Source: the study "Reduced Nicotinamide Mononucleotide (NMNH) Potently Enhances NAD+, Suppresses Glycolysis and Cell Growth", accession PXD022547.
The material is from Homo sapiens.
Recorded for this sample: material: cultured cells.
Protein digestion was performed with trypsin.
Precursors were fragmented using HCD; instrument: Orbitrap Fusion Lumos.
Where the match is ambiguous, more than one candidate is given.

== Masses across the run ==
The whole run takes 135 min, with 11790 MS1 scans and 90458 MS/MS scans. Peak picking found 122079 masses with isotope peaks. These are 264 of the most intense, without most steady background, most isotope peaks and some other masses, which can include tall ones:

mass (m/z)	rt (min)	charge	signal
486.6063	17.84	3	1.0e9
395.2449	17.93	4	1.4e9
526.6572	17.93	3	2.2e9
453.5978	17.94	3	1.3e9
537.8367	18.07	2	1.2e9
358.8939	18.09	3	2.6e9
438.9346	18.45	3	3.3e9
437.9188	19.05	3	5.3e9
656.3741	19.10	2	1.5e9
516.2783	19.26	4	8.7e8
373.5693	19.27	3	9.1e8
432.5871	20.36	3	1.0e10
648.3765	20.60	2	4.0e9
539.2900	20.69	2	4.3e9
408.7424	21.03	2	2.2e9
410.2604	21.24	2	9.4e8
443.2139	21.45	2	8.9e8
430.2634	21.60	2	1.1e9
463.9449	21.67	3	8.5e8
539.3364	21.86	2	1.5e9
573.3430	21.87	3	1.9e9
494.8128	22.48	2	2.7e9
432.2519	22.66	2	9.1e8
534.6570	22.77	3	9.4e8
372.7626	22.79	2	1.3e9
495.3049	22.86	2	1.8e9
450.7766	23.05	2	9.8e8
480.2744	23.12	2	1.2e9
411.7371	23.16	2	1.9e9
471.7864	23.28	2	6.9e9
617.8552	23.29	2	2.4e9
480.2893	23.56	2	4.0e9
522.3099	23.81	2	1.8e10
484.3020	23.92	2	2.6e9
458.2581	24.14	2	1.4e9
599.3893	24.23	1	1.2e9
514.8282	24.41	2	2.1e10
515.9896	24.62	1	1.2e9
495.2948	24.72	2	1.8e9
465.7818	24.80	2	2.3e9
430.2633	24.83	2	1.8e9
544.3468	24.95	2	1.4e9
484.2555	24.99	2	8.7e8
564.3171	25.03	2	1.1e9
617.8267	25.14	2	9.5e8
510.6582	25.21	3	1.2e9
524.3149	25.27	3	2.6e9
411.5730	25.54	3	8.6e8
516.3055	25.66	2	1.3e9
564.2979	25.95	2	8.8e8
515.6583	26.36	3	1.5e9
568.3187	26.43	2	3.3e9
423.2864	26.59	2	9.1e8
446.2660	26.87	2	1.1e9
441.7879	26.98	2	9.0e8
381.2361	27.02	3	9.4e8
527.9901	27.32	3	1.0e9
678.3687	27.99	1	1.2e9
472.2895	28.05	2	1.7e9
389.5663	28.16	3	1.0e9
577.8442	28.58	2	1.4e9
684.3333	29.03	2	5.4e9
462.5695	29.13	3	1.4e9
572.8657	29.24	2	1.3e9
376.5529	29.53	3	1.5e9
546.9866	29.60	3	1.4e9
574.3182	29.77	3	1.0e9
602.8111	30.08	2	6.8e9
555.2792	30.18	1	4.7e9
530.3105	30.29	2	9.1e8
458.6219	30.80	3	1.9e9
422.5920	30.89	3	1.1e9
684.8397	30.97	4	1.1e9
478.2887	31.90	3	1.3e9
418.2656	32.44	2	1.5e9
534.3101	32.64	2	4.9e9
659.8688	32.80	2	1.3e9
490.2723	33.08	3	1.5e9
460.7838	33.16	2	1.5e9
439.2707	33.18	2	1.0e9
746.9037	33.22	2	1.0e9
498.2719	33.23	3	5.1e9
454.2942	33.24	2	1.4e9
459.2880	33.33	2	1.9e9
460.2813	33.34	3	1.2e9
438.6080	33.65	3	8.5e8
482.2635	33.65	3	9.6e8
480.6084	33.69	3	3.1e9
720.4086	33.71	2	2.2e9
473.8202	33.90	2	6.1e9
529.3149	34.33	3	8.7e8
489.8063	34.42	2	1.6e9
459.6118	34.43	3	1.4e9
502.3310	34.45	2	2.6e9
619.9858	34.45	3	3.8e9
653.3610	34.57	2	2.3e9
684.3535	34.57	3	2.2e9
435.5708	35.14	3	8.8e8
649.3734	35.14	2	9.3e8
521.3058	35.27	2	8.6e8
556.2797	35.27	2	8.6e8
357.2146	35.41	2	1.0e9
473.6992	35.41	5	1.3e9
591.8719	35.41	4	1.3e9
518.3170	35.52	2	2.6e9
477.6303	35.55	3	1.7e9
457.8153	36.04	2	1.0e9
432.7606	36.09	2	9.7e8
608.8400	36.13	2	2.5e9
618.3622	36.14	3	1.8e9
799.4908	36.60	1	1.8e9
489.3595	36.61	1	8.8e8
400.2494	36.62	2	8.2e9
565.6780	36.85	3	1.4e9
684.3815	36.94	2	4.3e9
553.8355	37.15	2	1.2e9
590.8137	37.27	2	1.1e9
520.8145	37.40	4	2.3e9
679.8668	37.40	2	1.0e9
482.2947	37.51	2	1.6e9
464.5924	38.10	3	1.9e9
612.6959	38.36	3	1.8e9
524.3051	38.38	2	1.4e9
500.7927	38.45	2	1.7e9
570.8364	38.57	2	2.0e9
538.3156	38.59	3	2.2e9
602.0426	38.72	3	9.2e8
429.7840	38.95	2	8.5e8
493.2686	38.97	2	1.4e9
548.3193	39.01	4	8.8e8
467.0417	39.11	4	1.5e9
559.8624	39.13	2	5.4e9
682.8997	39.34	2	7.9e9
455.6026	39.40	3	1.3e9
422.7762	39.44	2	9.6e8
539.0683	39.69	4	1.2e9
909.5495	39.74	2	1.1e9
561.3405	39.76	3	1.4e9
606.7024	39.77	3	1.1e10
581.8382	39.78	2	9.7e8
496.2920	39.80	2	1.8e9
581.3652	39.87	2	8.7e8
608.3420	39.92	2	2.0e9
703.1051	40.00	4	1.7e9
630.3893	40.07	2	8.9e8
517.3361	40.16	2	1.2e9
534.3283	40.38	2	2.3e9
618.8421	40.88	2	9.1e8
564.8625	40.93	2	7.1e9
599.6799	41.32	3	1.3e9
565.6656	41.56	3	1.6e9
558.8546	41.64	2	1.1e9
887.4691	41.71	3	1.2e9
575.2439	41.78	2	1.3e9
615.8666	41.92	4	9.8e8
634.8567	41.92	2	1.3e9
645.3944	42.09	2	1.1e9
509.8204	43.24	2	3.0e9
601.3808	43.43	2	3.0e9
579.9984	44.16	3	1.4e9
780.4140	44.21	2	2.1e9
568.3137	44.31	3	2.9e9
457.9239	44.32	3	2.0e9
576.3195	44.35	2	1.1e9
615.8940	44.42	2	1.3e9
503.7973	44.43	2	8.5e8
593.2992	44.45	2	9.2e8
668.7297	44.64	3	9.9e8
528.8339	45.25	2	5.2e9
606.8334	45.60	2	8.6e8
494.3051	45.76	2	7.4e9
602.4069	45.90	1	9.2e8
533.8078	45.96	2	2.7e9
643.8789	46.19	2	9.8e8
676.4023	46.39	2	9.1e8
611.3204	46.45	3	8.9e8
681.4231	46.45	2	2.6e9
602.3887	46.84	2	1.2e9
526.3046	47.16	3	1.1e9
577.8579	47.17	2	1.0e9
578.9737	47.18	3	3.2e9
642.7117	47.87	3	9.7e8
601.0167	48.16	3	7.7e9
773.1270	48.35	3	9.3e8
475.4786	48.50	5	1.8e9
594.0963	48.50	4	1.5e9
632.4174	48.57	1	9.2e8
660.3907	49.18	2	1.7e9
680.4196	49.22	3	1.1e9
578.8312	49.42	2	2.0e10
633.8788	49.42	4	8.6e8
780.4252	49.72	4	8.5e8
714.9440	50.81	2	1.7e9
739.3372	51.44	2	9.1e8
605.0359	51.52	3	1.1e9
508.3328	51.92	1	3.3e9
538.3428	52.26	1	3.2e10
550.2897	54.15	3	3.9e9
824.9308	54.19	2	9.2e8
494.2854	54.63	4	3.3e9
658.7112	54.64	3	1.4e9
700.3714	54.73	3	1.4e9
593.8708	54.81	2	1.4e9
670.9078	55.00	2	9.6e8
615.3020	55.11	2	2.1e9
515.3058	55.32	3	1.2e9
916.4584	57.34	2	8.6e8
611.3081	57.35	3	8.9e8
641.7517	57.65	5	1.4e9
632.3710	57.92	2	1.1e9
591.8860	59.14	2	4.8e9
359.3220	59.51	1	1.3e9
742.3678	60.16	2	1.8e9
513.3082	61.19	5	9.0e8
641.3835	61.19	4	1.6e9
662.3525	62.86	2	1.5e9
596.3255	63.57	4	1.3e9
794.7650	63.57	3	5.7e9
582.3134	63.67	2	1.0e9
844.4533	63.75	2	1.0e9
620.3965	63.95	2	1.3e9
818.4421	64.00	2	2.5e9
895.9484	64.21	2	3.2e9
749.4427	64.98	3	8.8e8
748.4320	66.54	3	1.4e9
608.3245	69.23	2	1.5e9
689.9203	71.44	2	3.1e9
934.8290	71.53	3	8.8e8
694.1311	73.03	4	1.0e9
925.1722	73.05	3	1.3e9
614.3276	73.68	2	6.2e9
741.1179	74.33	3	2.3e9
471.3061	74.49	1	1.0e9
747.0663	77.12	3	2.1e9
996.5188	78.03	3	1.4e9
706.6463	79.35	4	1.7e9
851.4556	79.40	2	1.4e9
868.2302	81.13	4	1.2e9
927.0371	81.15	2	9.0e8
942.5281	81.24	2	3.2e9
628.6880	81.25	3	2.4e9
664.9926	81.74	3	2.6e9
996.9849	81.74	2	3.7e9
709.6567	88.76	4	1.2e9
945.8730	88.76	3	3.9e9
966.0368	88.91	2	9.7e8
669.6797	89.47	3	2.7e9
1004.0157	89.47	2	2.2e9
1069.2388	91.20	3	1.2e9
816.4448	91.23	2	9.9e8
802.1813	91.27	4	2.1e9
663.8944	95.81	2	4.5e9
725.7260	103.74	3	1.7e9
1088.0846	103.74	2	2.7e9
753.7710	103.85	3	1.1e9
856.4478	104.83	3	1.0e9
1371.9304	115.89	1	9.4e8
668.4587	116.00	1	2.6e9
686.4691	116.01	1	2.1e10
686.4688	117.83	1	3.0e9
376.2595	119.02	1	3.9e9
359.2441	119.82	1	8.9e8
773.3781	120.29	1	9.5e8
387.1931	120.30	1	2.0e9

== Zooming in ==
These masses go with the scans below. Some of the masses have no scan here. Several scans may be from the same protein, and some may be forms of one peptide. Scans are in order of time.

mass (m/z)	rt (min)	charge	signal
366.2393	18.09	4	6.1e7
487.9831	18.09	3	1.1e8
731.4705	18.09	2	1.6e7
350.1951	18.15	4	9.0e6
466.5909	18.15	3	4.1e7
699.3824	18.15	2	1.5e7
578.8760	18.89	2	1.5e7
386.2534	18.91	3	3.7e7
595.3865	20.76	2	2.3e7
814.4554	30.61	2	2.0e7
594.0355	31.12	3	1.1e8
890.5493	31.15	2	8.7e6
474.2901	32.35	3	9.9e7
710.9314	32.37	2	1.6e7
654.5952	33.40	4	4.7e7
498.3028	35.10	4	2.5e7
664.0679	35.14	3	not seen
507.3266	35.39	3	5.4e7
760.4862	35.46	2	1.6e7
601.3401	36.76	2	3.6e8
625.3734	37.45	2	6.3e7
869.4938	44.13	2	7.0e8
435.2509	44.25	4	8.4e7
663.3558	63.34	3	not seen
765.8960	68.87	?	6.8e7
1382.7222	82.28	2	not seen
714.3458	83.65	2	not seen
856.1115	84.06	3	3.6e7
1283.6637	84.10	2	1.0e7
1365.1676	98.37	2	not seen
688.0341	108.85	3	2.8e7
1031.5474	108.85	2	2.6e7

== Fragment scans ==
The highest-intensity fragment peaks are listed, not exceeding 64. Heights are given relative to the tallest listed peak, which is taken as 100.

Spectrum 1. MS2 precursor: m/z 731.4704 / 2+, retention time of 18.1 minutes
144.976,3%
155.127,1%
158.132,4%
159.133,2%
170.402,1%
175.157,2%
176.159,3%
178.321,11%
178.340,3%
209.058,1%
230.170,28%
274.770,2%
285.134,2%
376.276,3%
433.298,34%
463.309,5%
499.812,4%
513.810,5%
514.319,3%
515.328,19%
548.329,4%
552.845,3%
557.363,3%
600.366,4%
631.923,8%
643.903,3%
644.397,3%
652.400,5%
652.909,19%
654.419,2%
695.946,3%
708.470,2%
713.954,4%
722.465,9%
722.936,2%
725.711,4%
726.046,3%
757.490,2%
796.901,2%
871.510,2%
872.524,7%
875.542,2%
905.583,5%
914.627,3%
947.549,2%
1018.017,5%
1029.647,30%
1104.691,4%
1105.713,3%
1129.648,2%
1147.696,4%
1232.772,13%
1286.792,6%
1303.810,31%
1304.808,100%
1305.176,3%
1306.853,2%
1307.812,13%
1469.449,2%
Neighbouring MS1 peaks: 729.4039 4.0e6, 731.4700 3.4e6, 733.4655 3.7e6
Candidate sequences:
1) AQK(+229.16)K(+229.16)DGK(+229.16) (99%)
Explained peaks: 230.170 [tag ion], 376.276 [y1], 433.298 [y2], 515.328 [b5^2+], 548.329 [y3], 557.363 [b3], 631.923 [y5^2+], 722.465 [precursor-H2O^2+], 905.583 [y4], 914.627 [b4], 1029.647 [b5]

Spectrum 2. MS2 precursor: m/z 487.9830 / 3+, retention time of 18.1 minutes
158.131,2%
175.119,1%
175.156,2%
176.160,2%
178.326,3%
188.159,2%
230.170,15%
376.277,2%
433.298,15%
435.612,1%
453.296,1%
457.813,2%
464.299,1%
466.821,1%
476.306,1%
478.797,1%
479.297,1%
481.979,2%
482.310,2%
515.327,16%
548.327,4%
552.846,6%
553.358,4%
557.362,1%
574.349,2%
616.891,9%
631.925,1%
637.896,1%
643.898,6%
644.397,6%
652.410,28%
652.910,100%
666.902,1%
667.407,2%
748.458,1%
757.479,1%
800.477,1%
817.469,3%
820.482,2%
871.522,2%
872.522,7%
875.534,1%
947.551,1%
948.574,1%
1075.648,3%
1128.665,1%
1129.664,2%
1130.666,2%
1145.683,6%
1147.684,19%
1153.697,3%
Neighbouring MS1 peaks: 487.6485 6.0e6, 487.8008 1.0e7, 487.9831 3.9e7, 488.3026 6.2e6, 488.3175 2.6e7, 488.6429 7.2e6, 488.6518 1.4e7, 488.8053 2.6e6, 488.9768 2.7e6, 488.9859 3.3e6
Same neutral mass as scan 1, at another charge and at about the same time. Recurring here: scan 1's b3, b5^2+, y1, y2, y3 and y5^2+.
Candidate sequences:
1) AQK(+229.16)K(+229.16)DGK(+229.16) (99%)
Explained peaks: 230.170 [tag ion], 376.277 [y1], 433.298 [y2], 453.296 [y4^2+], 457.813 [b4^2+], 481.979 [precursor-H2O^3+], 482.310 [precursor-NH3^3+], 515.327 [b5^2+], 548.327 [y3], 557.362 [b3], 631.925 [y5^2+]

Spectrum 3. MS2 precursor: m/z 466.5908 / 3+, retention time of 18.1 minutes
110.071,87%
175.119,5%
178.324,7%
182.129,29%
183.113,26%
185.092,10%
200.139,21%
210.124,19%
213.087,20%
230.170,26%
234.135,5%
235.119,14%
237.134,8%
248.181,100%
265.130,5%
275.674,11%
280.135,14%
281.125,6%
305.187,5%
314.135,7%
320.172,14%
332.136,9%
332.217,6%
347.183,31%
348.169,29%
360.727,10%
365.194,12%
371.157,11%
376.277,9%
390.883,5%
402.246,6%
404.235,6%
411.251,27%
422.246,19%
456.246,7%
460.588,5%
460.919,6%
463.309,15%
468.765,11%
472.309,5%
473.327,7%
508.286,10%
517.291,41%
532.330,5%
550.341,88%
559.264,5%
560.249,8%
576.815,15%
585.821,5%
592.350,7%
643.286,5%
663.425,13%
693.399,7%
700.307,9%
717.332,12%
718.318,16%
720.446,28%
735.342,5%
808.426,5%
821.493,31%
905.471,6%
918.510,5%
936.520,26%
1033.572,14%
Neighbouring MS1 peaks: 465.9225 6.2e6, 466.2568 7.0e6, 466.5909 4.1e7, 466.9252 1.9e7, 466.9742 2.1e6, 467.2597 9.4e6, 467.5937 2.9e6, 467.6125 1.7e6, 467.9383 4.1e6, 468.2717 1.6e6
Candidate sequences:
1) QVHPDTGISSK(+229.16) (99%)
Explained peaks: 110.071 [immonium H], 185.092 [int. PD-CO], 200.139 [a2], 210.124 [b2-H2O], 213.087 [int. PD], 230.170 [tag ion], 235.119 [int. HP], 237.134 [int. VH], 275.674 [y3^2+], 280.135 [b5-H2O^2+], 314.135 [int. PDT], 332.217 [y4^2+], 347.183 [b3-H2O], 348.169 [b3-NH3], 360.727 [y5^2+], 365.194 [b3], 371.157 [int. PDTG], 376.277 [y1], 390.883 [y9^3+], 402.246 [y6-H2O^2+], 411.251 [y6^2+], 460.588 [precursor-H2O^3+], 460.919 [precursor-NH3^3+], 463.309 [y2], 468.765 [y7^2+], 508.286 [y8-H2O^2+], 517.291 [y8^2+], 532.330 [y3-H2O], 550.341 [y3], 559.264 [b5-H2O], 560.249 [b5-NH3], 576.815 [y9-H2O^2+], 585.821 [y9^2+], 663.425 [y4], 717.332 [b7-H2O], 718.318 [b7-NH3], 720.446 [y5], 735.342 [b7], 821.493 [y6], 918.510 [y7-H2O], 936.520 [y7], 1033.572 [y8]

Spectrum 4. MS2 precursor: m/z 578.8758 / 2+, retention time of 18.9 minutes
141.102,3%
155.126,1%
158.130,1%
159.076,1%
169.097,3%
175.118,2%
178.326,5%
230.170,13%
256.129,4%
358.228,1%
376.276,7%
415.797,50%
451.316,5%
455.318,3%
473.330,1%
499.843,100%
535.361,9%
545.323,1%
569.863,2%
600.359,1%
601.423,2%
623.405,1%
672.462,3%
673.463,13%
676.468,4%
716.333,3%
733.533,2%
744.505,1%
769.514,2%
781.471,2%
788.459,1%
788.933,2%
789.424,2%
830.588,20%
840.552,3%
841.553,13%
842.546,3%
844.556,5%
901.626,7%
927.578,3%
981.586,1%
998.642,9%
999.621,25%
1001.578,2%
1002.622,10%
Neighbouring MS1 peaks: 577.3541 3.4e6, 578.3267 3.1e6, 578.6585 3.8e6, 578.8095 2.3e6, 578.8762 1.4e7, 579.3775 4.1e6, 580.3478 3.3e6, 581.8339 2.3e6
Candidate sequences:
1) SAPAPK(+229.16)K(+229.16) (99%)
Explained peaks: 141.102 [int. AP-CO], 159.076 [b2], 169.097 [int. AP], 230.170 [tag ion], 256.129 [b3], 376.276 [y1], 451.316 [y4^2+], 455.318 [int. PK(+229.16)], 499.843 [y5^2+], 535.361 [y6^2+], 623.405 [int. PAPK(+229.16)], 733.533 [y2], 781.471 [b6], 830.588 [y3], 901.626 [y4]

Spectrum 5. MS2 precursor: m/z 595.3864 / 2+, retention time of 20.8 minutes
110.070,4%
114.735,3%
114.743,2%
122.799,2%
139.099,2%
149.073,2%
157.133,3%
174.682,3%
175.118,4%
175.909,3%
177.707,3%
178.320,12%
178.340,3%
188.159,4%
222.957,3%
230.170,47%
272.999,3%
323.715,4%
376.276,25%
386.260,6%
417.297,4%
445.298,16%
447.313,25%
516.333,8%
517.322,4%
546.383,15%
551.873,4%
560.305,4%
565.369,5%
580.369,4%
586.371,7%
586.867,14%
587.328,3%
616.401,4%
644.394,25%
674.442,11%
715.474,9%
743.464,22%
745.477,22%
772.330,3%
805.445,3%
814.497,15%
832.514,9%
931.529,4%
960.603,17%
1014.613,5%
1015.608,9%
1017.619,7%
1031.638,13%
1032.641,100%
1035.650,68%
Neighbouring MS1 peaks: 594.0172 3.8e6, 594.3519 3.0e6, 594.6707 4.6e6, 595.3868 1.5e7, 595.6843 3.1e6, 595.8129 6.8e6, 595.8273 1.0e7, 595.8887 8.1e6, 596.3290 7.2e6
Candidate sequences:
1) SK(+229.16)AQVAK(+229.16) (99%)
Explained peaks: 230.170 [tag ion], 376.276 [y1], 445.298 [b2], 447.313 [y2], 516.333 [b3], 546.383 [y3], 551.873 [y6^2+], 616.401 [a4], 644.394 [b4], 674.442 [y4], 743.464 [b5], 745.477 [y5], 814.497 [b6]

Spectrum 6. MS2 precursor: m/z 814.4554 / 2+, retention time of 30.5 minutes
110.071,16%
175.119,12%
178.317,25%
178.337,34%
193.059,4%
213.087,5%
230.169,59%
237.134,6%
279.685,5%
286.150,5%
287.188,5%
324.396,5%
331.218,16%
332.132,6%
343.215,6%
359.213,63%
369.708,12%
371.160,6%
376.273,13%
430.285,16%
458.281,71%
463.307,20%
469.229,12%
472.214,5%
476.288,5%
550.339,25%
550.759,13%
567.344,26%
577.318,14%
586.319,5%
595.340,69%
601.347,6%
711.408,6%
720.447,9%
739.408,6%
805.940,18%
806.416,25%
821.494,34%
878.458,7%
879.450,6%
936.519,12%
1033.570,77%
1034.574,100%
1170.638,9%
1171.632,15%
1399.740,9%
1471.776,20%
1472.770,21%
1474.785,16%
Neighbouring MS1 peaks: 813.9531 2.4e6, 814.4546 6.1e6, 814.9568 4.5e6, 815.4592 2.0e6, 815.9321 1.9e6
Compared with scan 3, this peptide measures about 230.15 Da heavier. Recurring here: scan 3's y1, y2, y3, y5, y6, y7 and y8. Moved by the same mass: scan 3's b3 to 595.340.
Candidate sequences:
1) (+229.16)-Q(+0.98)VHPDTGISSK(+229.16) (99%)
Explained peaks: 110.071 [immonium H], 213.087 [int. PD], 230.169 [tag ion], 237.134 [int. VH], 331.218 [a1], 359.213 [b1], 376.273 [y1], 430.285 [a2], 458.281 [b2], 463.307 [y2], 550.339 [y3], 567.344 [a3], 595.340 [b3], 720.447 [y5], 805.940 [precursor-NH3^2+], 821.494 [y6], 936.519 [y7], 1033.570 [y8], 1034.574 [y8 M+1], 1170.638 [y9]

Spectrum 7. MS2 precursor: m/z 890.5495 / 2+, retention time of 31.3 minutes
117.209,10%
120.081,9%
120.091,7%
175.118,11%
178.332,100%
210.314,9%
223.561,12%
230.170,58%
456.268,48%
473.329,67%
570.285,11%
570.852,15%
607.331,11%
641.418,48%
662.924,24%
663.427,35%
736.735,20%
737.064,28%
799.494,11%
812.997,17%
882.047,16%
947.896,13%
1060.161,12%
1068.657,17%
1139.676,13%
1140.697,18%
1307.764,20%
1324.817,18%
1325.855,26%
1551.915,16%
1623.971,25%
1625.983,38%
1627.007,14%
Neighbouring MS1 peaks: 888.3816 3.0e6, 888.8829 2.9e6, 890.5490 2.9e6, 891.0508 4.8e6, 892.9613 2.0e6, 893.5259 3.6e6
Candidate sequences:
1) (+229.16)-PEPAK(+229.16)SAPAPK(+229.16) (99%)
Explained peaks: 230.170 [tag ion], 456.268 [b2], 473.329 [y2], 641.418 [y4], 662.924 [y9^2+], 663.427 [y9^2+ M+1], 799.494 [y6], 882.047 [precursor-NH3^2+], 1068.657 [b6], 1139.676 [b7], 1307.764 [b9], 1324.817 [y9]

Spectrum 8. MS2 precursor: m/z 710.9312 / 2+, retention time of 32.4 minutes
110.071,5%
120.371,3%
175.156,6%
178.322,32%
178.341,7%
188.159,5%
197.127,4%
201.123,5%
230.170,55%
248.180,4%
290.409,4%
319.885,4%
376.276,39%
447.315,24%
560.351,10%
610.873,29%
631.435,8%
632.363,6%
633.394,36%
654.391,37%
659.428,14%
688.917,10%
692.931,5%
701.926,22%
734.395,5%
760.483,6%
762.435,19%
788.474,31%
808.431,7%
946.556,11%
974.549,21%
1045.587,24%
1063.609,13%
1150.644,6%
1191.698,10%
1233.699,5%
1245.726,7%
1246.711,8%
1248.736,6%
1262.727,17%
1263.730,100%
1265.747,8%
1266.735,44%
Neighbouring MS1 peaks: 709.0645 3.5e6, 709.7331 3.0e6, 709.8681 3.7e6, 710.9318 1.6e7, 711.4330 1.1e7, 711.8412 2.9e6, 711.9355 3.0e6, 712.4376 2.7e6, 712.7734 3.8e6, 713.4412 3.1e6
Candidate sequences:
1) ISTK(+229.16)EWAK(+229.16) (99%)
Explained peaks: 201.123 [b2], 230.170 [tag ion], 376.276 [y1], 447.315 [y2], 560.351 [y5^2+], 610.873 [y6^2+], 631.435 [a4], 633.394 [y3], 654.391 [y7^2+], 659.428 [b4], 701.926 [precursor-H2O^2+], 762.435 [y4], 788.474 [b5], 946.556 [a6], 974.549 [b6], 1045.587 [b7]

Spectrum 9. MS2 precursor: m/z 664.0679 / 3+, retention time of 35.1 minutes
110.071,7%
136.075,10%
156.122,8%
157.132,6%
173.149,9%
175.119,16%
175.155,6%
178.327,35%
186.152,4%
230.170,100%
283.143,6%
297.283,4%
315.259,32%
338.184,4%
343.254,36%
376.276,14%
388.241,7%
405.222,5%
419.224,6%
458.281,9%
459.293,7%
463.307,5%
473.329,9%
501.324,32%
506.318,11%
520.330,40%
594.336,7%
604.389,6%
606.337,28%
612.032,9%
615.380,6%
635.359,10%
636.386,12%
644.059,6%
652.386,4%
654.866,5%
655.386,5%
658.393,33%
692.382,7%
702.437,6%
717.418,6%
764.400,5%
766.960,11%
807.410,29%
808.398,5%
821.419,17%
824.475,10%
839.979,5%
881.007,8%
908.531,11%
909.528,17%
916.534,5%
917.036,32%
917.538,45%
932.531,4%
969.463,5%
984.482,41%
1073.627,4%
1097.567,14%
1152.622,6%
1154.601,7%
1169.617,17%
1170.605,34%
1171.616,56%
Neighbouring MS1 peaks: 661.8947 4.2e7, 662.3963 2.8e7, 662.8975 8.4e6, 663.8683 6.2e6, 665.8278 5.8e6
Candidate sequences:
1) (+229.16)-LDEK(+229.16)ENLSAK(+229.16)R (99%)
Explained peaks: 175.119 [y1], 230.170 [tag ion], 315.259 [a1], 343.254 [b1], 458.281 [b2], 459.293 [y6^2+], 594.336 [b6^2+], 658.393 [precursor-NH3^3+], 702.437 [y8^2+], 766.960 [y9^2+], 824.475 [y10^2+], 1073.627 [b5]

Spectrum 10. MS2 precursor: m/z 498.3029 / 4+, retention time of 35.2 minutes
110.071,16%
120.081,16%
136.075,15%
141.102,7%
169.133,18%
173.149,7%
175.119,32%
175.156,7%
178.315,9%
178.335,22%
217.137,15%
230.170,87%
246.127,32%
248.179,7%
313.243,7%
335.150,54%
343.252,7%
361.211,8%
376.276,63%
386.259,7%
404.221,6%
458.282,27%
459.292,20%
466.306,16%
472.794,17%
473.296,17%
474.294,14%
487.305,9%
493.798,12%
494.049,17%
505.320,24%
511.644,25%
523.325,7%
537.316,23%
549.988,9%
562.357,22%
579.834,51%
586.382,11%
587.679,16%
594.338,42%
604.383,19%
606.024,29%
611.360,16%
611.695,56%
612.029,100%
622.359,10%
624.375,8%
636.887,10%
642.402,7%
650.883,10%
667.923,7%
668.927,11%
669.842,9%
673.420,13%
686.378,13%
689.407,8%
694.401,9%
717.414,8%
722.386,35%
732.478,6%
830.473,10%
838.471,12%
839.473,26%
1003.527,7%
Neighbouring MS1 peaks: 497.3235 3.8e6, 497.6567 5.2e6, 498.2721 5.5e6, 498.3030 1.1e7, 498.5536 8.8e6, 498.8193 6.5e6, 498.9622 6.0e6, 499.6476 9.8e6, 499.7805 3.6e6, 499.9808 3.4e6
Same neutral mass as scan 9, in a different charge state and at about the same time. Recurring here: that scan's b1, b2, b6^2+, y1 and y6^2+.
Candidate sequences:
1) (+229.16)-LDEK(+229.16)ENLSAK(+229.16)R (99%)
Explained peaks: 175.119 [y1], 230.170 [tag ion], 343.252 [b1], 458.282 [b2], 459.292 [y6^2+], 472.794 [b4^2+], 473.296 [b4^2+ M+1], 493.798 [precursor-H2O^4+], 494.049 [precursor-NH3^4+], 511.644 [y9^3+], 537.316 [b5^2+], 549.988 [y10^3+], 586.382 [y3-NH3], 594.338 [b6^2+], 606.024 [b10^3+], 650.883 [b7^2+], 673.420 [y4-NH3], 694.401 [b8^2+]

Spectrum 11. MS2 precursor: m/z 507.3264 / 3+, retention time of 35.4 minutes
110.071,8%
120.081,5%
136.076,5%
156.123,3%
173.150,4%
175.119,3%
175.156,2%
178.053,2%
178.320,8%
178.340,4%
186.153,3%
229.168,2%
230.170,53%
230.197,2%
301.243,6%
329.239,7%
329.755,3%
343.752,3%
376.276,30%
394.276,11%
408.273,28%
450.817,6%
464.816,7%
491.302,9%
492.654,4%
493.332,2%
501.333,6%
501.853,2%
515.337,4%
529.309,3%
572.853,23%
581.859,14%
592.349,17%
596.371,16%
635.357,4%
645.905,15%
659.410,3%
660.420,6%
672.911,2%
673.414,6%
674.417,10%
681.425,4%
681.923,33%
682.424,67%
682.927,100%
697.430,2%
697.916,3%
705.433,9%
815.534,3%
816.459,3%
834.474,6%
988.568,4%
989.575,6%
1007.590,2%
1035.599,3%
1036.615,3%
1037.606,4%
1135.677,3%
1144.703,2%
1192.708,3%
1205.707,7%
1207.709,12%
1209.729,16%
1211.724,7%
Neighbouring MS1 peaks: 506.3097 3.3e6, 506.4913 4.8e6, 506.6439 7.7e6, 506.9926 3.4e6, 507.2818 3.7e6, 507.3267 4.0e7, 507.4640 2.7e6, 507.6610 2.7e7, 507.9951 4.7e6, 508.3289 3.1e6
Candidate sequences:
1) (+229.16)-VK(+229.16)EITDK(+229.16) (99%)
Explained peaks: 230.170 [tag ion], 301.243 [a1], 329.239 [b1], 343.752 [b2^2+], 376.276 [y1], 408.273 [b3^2+], 464.816 [b4^2+], 491.302 [y2], 515.337 [b5^2+], 572.853 [b6^2+], 592.349 [y3], 596.371 [y6^2+], 705.433 [y4], 815.534 [b3], 816.459 [y5-H2O], 834.474 [y5], 1144.703 [b6]

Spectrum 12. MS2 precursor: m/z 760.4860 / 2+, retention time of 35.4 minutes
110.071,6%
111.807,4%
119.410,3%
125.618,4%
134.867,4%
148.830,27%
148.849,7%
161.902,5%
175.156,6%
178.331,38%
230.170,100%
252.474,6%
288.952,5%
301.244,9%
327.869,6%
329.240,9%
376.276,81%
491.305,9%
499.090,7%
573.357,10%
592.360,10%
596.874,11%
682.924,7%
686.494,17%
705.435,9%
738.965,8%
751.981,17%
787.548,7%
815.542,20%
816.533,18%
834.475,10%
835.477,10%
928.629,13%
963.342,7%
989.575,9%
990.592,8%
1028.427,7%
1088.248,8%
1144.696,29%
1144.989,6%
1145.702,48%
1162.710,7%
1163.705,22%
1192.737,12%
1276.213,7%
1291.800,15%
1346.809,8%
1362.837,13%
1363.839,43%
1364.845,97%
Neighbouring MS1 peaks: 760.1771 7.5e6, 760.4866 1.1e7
Same neutral mass as scan 11, in a different charge state and at about the same time. Shared peaks include that scan's b1, b3, b6, y1, y2, y3, y4 and y5.
Candidate sequences:
1) (+229.16)-VK(+229.16)EITDK(+229.16) (99%)
Explained peaks: 230.170 [tag ion], 301.244 [a1], 329.240 [b1], 376.276 [y1], 491.305 [y2], 592.360 [y3], 686.494 [b2], 705.435 [y4], 751.981 [precursor-NH3^2+], 787.548 [a3], 815.542 [b3], 834.475 [y5], 835.477 [y5 M+1], 928.629 [b4], 1144.696 [b6]

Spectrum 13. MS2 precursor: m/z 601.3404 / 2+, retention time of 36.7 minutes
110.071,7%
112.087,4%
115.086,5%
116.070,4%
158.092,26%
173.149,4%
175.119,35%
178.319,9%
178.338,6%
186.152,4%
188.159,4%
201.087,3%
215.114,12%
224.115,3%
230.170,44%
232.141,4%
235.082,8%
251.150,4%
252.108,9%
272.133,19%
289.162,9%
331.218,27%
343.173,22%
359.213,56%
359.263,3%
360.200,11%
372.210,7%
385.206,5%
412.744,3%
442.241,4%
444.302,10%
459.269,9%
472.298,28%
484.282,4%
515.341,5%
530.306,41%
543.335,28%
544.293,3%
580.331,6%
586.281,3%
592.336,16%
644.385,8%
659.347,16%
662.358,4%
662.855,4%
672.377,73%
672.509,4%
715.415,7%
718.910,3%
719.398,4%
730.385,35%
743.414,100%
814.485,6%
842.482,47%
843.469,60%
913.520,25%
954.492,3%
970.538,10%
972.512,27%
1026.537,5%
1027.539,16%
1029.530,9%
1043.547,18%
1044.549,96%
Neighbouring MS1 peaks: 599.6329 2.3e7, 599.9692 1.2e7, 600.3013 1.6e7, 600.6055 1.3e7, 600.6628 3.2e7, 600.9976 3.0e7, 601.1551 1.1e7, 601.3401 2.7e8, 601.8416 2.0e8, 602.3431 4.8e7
Candidate sequences:
1) (+229.16)-ELAEAVAGGR (99%)
Explained peaks: 112.087 [immonium R-NH3], 158.092 [y1-NH3], 175.119 [y1], 201.087 [int. AE], 215.114 [y2-NH3], 230.170 [tag ion], 232.141 [y2], 272.133 [y3-NH3], 289.162 [y3], 331.218 [a1], 343.173 [y4-NH3], 359.213 [b1], 360.200 [y4], 385.206 [int. LAEA], 442.241 [y5-NH3], 444.302 [a2], 459.269 [y5], 472.298 [b2], 515.341 [a3], 530.306 [y6], 543.335 [b3], 592.336 [precursor-H2O^2+], 644.385 [a4], 659.347 [y7], 672.377 [b4], 715.415 [a5], 730.385 [y8], 743.414 [b5], 814.485 [a6], 842.482 [b6], 843.469 [y9], 913.520 [b7], 970.538 [b8]

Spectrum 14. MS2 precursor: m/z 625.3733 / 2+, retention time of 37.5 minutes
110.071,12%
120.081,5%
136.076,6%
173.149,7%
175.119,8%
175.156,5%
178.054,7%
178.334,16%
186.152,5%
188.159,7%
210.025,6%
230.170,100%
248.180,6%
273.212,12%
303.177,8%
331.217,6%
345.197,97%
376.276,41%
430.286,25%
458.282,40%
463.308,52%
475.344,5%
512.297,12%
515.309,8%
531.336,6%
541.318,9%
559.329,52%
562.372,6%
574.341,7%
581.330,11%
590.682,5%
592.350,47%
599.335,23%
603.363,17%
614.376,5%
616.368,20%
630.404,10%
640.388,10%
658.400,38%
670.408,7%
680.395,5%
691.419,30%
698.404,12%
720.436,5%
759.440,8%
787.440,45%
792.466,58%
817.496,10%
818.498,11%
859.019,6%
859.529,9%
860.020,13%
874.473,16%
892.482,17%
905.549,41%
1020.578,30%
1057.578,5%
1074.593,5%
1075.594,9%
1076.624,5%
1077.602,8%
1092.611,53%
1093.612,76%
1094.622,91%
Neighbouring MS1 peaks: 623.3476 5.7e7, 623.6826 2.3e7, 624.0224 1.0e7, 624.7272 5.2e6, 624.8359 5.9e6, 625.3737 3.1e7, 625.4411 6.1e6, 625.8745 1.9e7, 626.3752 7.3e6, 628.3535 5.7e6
Candidate sequences:
1) (+229.16)-DITVESK(+229.16) (99%)
Explained peaks: 230.170 [tag ion], 345.197 [b1], 376.276 [y1], 430.286 [a2], 458.282 [b2], 463.308 [y2], 531.336 [a3], 541.318 [b3-H2O], 559.329 [b3], 574.341 [y3-H2O], 592.350 [y3], 616.368 [precursor-H2O^2+], 630.404 [a4], 640.388 [b4-H2O], 658.400 [b4], 691.419 [y4], 759.440 [a5], 787.440 [b5], 792.466 [y5], 874.473 [b6], 905.549 [y6]

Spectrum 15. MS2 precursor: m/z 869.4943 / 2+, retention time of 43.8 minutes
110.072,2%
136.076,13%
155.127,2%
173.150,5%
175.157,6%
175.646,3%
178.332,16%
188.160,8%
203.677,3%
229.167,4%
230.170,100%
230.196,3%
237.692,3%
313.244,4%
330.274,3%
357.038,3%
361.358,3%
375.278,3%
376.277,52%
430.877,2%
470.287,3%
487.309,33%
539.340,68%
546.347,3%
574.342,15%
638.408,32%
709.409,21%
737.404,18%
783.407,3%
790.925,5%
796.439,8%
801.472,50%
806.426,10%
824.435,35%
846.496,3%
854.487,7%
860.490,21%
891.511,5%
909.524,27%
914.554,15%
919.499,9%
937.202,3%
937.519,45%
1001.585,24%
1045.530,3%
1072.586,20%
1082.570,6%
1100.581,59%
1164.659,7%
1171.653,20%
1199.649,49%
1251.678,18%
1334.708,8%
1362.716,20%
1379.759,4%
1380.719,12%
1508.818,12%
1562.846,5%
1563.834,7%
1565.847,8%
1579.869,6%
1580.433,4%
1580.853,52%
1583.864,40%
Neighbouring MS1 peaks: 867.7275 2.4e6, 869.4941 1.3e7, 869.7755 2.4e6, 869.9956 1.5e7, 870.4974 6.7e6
Candidate sequences:
1) K(+229.16)ESYSIYVYK(+229.16) (70%)
2) (+229.16)-KESYSIYVYK(+229.16) (30%)
Explained peaks for the leading candidate: 136.076 [immonium Y], 230.170 [tag ion], 330.274 [a1], 376.277 [y1], 470.287 [b2-NH3], 487.309 [b2], 539.340 [y2], 546.347 [a3], 574.342 [b3], 638.408 [y3], 709.409 [a4], 737.404 [b4], 796.439 [a5], 801.472 [y4], 806.426 [b5-H2O], 824.435 [b5], 860.490 [precursor-H2O^2+], 909.524 [a6], 914.554 [y5], 919.499 [b6-H2O], 937.519 [b6], 1001.585 [y6], 1072.586 [a7], 1082.570 [b7-H2O], 1100.581 [b7], 1164.659 [y7], 1171.653 [a8], 1199.649 [b8], 1251.678 [y8], 1362.716 [b9], 1380.719 [y9]

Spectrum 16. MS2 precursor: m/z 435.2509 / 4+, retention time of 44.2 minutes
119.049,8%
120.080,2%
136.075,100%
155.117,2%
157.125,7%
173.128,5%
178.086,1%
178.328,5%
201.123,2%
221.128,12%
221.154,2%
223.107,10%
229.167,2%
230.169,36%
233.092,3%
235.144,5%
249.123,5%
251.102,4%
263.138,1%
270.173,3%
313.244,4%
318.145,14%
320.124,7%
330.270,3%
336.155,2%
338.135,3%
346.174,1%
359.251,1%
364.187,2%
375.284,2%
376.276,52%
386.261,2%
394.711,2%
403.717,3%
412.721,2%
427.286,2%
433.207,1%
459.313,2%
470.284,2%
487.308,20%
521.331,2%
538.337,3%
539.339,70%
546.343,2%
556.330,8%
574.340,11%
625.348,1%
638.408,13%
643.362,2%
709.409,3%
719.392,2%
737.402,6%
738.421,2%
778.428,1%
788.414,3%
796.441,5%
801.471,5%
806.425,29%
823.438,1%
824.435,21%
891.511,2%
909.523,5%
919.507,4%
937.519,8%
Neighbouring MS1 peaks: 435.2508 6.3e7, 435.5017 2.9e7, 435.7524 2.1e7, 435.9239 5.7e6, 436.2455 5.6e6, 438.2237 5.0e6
Candidate sequences:
1) K(+229.16)ESYSIYVYK(+229.16) (75%)
2) (+229.16)-KESYSIYVYK(+229.16) (20%)
Explained peaks for the leading candidate: 136.075 [immonium Y], 173.128 [int. SI-CO], 201.123 [int. SI], 223.107 [int. SY-CO], 230.169 [tag ion], 233.092 [int. SY-H2O], 235.144 [int. YV-CO], 251.102 [int. SY], 263.138 [int. YV], 270.173 [y2^2+], 320.124 [int. SYS-H2O], 330.270 [a1], 338.135 [int. SYS], 346.174 [int. YSI-H2O], 359.251 [y1-NH3], 364.187 [int. YSI], 376.276 [y1], 403.717 [b5-H2O^2+], 412.721 [b5^2+], 459.313 [a2], 470.284 [b2-NH3], 487.308 [b2], 521.331 [y2-H2O], 539.339 [y2], 546.343 [a3], 556.330 [b3-H2O], 574.340 [b3], 638.408 [y3], 709.409 [a4], 719.392 [b4-H2O], 737.402 [b4], 796.441 [a5], 801.471 [y4], 806.425 [b5-H2O], 824.435 [b5], 909.523 [a6], 919.507 [b6-H2O], 937.519 [b6]

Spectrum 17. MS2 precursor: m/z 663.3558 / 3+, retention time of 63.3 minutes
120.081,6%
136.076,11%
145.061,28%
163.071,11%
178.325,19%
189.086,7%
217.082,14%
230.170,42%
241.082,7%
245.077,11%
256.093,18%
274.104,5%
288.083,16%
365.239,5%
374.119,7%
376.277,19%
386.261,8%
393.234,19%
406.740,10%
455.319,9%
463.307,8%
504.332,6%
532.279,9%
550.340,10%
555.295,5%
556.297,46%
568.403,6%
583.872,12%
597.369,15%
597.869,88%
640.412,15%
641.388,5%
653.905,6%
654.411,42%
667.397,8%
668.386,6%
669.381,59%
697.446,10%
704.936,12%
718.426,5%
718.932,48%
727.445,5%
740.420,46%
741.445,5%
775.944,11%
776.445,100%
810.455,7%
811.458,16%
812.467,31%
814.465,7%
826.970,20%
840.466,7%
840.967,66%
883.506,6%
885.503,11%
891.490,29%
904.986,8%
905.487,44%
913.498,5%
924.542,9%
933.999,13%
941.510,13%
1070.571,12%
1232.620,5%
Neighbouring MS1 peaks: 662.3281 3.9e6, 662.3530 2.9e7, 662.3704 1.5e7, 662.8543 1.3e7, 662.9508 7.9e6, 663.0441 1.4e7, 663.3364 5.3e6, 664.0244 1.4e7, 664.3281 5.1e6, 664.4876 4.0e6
Candidate sequences: unknown

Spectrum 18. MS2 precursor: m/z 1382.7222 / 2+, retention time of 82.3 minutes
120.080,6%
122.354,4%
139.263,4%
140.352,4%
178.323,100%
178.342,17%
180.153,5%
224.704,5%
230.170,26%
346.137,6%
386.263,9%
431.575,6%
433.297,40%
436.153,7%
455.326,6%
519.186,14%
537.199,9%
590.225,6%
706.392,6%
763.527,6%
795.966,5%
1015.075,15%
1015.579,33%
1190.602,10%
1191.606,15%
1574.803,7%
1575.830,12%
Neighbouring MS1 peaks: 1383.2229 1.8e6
Candidate sequences:
1) (+42.01)-MDFTAQPK(+229.16)PATALC(+57.02)GVVSADGK(+229.16) (90%)
Explained peaks: 120.080 [immonium F], 230.170 [tag ion], 433.297 [y2], 436.153 [b3], 519.186 [b4-H2O], 537.199 [b4], 590.225 [b5-H2O], 706.392 [y5], 1015.075 [y16^2+], 1015.579 [y16^2+ M+1], 1190.602 [b8], 1191.606 [b8 M+1]

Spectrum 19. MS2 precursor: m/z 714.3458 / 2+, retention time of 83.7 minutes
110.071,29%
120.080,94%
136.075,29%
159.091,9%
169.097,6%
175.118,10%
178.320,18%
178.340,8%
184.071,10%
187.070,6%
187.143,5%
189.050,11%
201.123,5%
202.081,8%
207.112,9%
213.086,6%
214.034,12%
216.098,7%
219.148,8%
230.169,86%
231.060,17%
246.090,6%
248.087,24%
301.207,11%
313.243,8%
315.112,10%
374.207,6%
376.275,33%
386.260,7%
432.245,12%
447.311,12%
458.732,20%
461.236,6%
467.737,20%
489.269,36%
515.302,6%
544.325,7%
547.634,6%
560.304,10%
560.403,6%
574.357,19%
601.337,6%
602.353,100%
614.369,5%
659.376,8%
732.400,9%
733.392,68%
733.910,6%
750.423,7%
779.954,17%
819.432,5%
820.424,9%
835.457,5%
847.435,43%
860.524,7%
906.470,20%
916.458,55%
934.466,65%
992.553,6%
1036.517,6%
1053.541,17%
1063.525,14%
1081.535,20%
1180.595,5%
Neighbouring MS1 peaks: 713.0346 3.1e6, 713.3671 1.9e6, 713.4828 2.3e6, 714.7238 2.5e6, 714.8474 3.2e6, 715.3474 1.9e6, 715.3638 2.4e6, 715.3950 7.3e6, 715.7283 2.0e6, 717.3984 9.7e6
Candidate sequences:
1) (+229.16)-AMGIMNSFVND (99%)
Explained peaks: 120.080 [immonium F], 184.071 [int. NS-H2O], 202.081 [int. NS], 230.169 [tag ion], 231.060 [y2-NH3], 246.090 [int. MN], 248.087 [y2], 301.207 [b1], 432.245 [b2], 489.269 [b3], 574.357 [a4], 602.353 [b4], 733.392 [b5], 847.435 [b6], 906.470 [a7], 916.458 [b7-H2O], 934.466 [b7], 1053.541 [a8], 1063.525 [b8-H2O], 1081.535 [b8], 1180.595 [b9]

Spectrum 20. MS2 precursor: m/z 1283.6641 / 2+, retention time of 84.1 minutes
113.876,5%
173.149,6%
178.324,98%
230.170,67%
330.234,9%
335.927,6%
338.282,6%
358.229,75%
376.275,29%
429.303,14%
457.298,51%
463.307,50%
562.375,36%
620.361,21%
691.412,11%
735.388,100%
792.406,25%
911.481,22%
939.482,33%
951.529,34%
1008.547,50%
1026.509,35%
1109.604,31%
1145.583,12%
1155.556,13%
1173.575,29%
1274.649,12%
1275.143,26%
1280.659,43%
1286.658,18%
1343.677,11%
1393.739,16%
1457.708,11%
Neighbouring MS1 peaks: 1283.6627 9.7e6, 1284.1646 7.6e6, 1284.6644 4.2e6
Candidate sequences:
1) (+229.16)-QVYDGFSFIGNTGPYEVSK(+229.16) (99%)
Explained peaks: 230.170 [tag ion], 330.234 [a1], 358.229 [b1], 376.275 [y1], 429.303 [a2], 457.298 [b2], 463.307 [y2], 562.375 [y3], 620.361 [b3], 691.412 [y4], 735.388 [b4], 792.406 [b5], 911.481 [a6], 939.482 [b6], 951.529 [y6], 1008.547 [y7], 1026.509 [b7], 1109.604 [y8], 1145.583 [a8], 1155.556 [b8-H2O], 1173.575 [b8], 1274.649 [precursor-H2O^2+], 1275.143 [precursor-NH3^2+], 1280.659 [y10], 1286.658 [b9], 1343.677 [b10], 1393.739 [y11], 1457.708 [b11]

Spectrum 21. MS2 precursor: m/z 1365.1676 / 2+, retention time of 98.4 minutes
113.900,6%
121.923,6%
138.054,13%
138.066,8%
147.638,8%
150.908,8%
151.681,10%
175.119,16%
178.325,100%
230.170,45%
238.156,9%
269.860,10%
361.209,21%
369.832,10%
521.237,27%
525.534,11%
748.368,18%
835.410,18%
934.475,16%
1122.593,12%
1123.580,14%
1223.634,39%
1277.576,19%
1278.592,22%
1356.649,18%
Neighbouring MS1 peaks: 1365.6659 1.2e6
Candidate sequences:
1) (+229.16)-MC(+57.02)INSVGNGDIDTPFEVSQFLR picked at isotope +1 (90%)
Explained peaks: 175.119 [y1], 230.170 [tag ion], 361.209 [b1], 521.237 [b2], 748.368 [b4], 835.410 [b5], 934.475 [b6], 1122.593 [y9], 1223.634 [y10], 1277.576 [b10]

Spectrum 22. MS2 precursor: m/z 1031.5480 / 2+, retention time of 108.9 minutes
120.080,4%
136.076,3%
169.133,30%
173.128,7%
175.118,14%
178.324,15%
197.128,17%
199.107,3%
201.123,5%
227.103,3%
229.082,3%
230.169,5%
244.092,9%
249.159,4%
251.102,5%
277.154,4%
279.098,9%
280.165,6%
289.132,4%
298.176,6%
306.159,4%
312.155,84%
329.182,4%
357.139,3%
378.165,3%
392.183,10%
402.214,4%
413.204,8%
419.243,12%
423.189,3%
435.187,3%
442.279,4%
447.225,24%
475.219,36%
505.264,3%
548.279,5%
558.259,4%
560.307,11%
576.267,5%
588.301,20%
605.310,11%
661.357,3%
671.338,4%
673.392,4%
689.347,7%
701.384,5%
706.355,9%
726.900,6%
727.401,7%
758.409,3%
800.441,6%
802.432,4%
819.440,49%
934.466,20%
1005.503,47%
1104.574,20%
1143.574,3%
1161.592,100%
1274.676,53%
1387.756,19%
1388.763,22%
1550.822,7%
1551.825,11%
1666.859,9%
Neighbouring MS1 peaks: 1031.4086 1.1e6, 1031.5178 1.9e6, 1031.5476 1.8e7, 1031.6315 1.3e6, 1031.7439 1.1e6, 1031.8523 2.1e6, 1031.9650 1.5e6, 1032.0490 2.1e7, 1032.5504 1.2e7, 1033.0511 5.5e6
Candidate sequences:
1) VTPVDYLLGVADLTGELMR (99%)
Explained peaks: 136.076 [immonium Y], 169.133 [int. PV-CO], 173.128 [a2], 175.118 [y1], 197.128 [int. PV], 199.107 [int. TP], 201.123 [b2], 249.159 [int. YL-CO], 251.102 [int. DY-CO], 277.154 [int. YL], 279.098 [int. DY], 280.165 [b3-H2O], 289.132 [y2-NH3], 298.176 [b3], 306.159 [y2], 312.155 [int. PVD], 378.165 [int. VDY], 392.183 [int. DYL], 402.214 [y3-NH3], 413.204 [int. TPVD], 419.243 [y3], 475.219 [int. PVDY], 505.264 [int. DYLL], 588.301 [int. PVDYL], 605.310 [y5], 701.384 [int. PVDYLL], 706.355 [y6], 819.440 [y7], 934.466 [y8], 1005.503 [y9], 1104.574 [y10], 1143.574 [y11-H2O], 1161.592 [y11], 1274.676 [y12], 1387.756 [y13], 1388.763 [y13 M+1], 1550.822 [y14], 1551.825 [y14 M+1]

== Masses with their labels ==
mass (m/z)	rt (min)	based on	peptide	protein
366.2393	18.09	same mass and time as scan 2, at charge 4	AQK(+229.16)K(+229.16)DGK(+229.16)	H2BC11 (or a close relative)
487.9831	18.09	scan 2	AQK(+229.16)K(+229.16)DGK(+229.16)	H2BC11 (or a close relative)
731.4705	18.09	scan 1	AQK(+229.16)K(+229.16)DGK(+229.16)	H2BC11 (or a close relative)
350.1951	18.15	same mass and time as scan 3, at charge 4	QVHPDTGISSK(+229.16)	H2BC11 (or a close relative)
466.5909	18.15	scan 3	QVHPDTGISSK(+229.16)	H2BC11 (or a close relative)
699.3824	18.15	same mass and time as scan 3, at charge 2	QVHPDTGISSK(+229.16)	H2BC11 (or a close relative)
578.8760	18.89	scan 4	SAPAPK(+229.16)K(+229.16)	H2BC11 (or a close relative)
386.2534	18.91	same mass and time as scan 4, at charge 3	SAPAPK(+229.16)K(+229.16)	H2BC11 (or a close relative)
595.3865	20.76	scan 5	SK(+229.16)AQVAK(+229.16)	UBA2
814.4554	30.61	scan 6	(+229.16)-Q(+0.98)VHPDTGISSK(+229.16)	H2BC11 (or a close relative)
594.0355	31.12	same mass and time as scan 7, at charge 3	(+229.16)-PEPAK(+229.16)SAPAPK(+229.16)	H2BC11 (or a close relative)
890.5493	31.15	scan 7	(+229.16)-PEPAK(+229.16)SAPAPK(+229.16)	H2BC11 (or a close relative)
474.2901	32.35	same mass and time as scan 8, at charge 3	ISTK(+229.16)EWAK(+229.16)	UBA2
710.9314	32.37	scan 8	ISTK(+229.16)EWAK(+229.16)	UBA2
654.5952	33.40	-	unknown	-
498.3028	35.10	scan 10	(+229.16)-LDEK(+229.16)ENLSAK(+229.16)R	UBA2
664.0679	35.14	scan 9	(+229.16)-LDEK(+229.16)ENLSAK(+229.16)R	UBA2
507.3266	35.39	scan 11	(+229.16)-VK(+229.16)EITDK(+229.16)	PDS5A (or a close relative)
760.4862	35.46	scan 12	(+229.16)-VK(+229.16)EITDK(+229.16)	PDS5A (or a close relative)
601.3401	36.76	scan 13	(+229.16)-ELAEAVAGGR	UBA2
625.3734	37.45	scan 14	(+229.16)-DITVESK(+229.16)	TSNAX
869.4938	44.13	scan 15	K(+229.16)ESYSIYVYK(+229.16) (site uncertain)	H2BC11 (or a close relative)
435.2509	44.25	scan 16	K(+229.16)ESYSIYVYK(+229.16) (site uncertain)	H2BC11 (or a close relative)
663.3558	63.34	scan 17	unknown	-
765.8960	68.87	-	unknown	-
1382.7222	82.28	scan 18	(+42.01)-MDFTAQPK(+229.16)PATALC(+57.02)GVVSADGK(+229.16)	PDS5A
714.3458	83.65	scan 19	(+229.16)-AMGIMNSFVND	H2BC11 (or a close relative)
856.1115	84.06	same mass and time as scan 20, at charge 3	(+229.16)-QVYDGFSFIGNTGPYEVSK(+229.16)	TSNAX
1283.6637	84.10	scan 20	(+229.16)-QVYDGFSFIGNTGPYEVSK(+229.16)	TSNAX
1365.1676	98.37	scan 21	(+229.16)-MC(+57.02)INSVGNGDIDTPFEVSQFLR picked at isotope +1	TSNAX
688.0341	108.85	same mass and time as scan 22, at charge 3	VTPVDYLLGVADLTGELMR	TSNAX
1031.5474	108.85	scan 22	VTPVDYLLGVADLTGELMR	TSNAX

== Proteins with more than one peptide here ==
- Scans 1, 2, 3, 4, 6, 7, 15, 16 and 19: 6 peptides of Histone H2B type 1-J (H2BC11, P06899). These scans cover residues 2-13, 22-28, 35-44 and 48-69 of its 126 residues. Each could also come from a close relative.
- Scans 5, 8, 9, 10 and 13: 4 peptides of SUMO-activating enzyme subunit 2 (UBA2, Q9UBT2). These scans cover residues 10-19, 71-77, 238-245 and 614-624 of its 640 residues.
- Scans 11, 12 and 18: 2 peptides of Sister chromatid cohesion protein PDS5 homolog A (PDS5A, Q29RF7). These scans cover residues 1-22 and 29-35 of its 1337 residues. 1 of the peptides could also come from a close relative.
- Scans 14, 20, 21 and 22: 4 peptides of Translin-associated protein X (TSNAX, Q99598). These scans cover residues 62-68 and 182-241 of its 290 residues.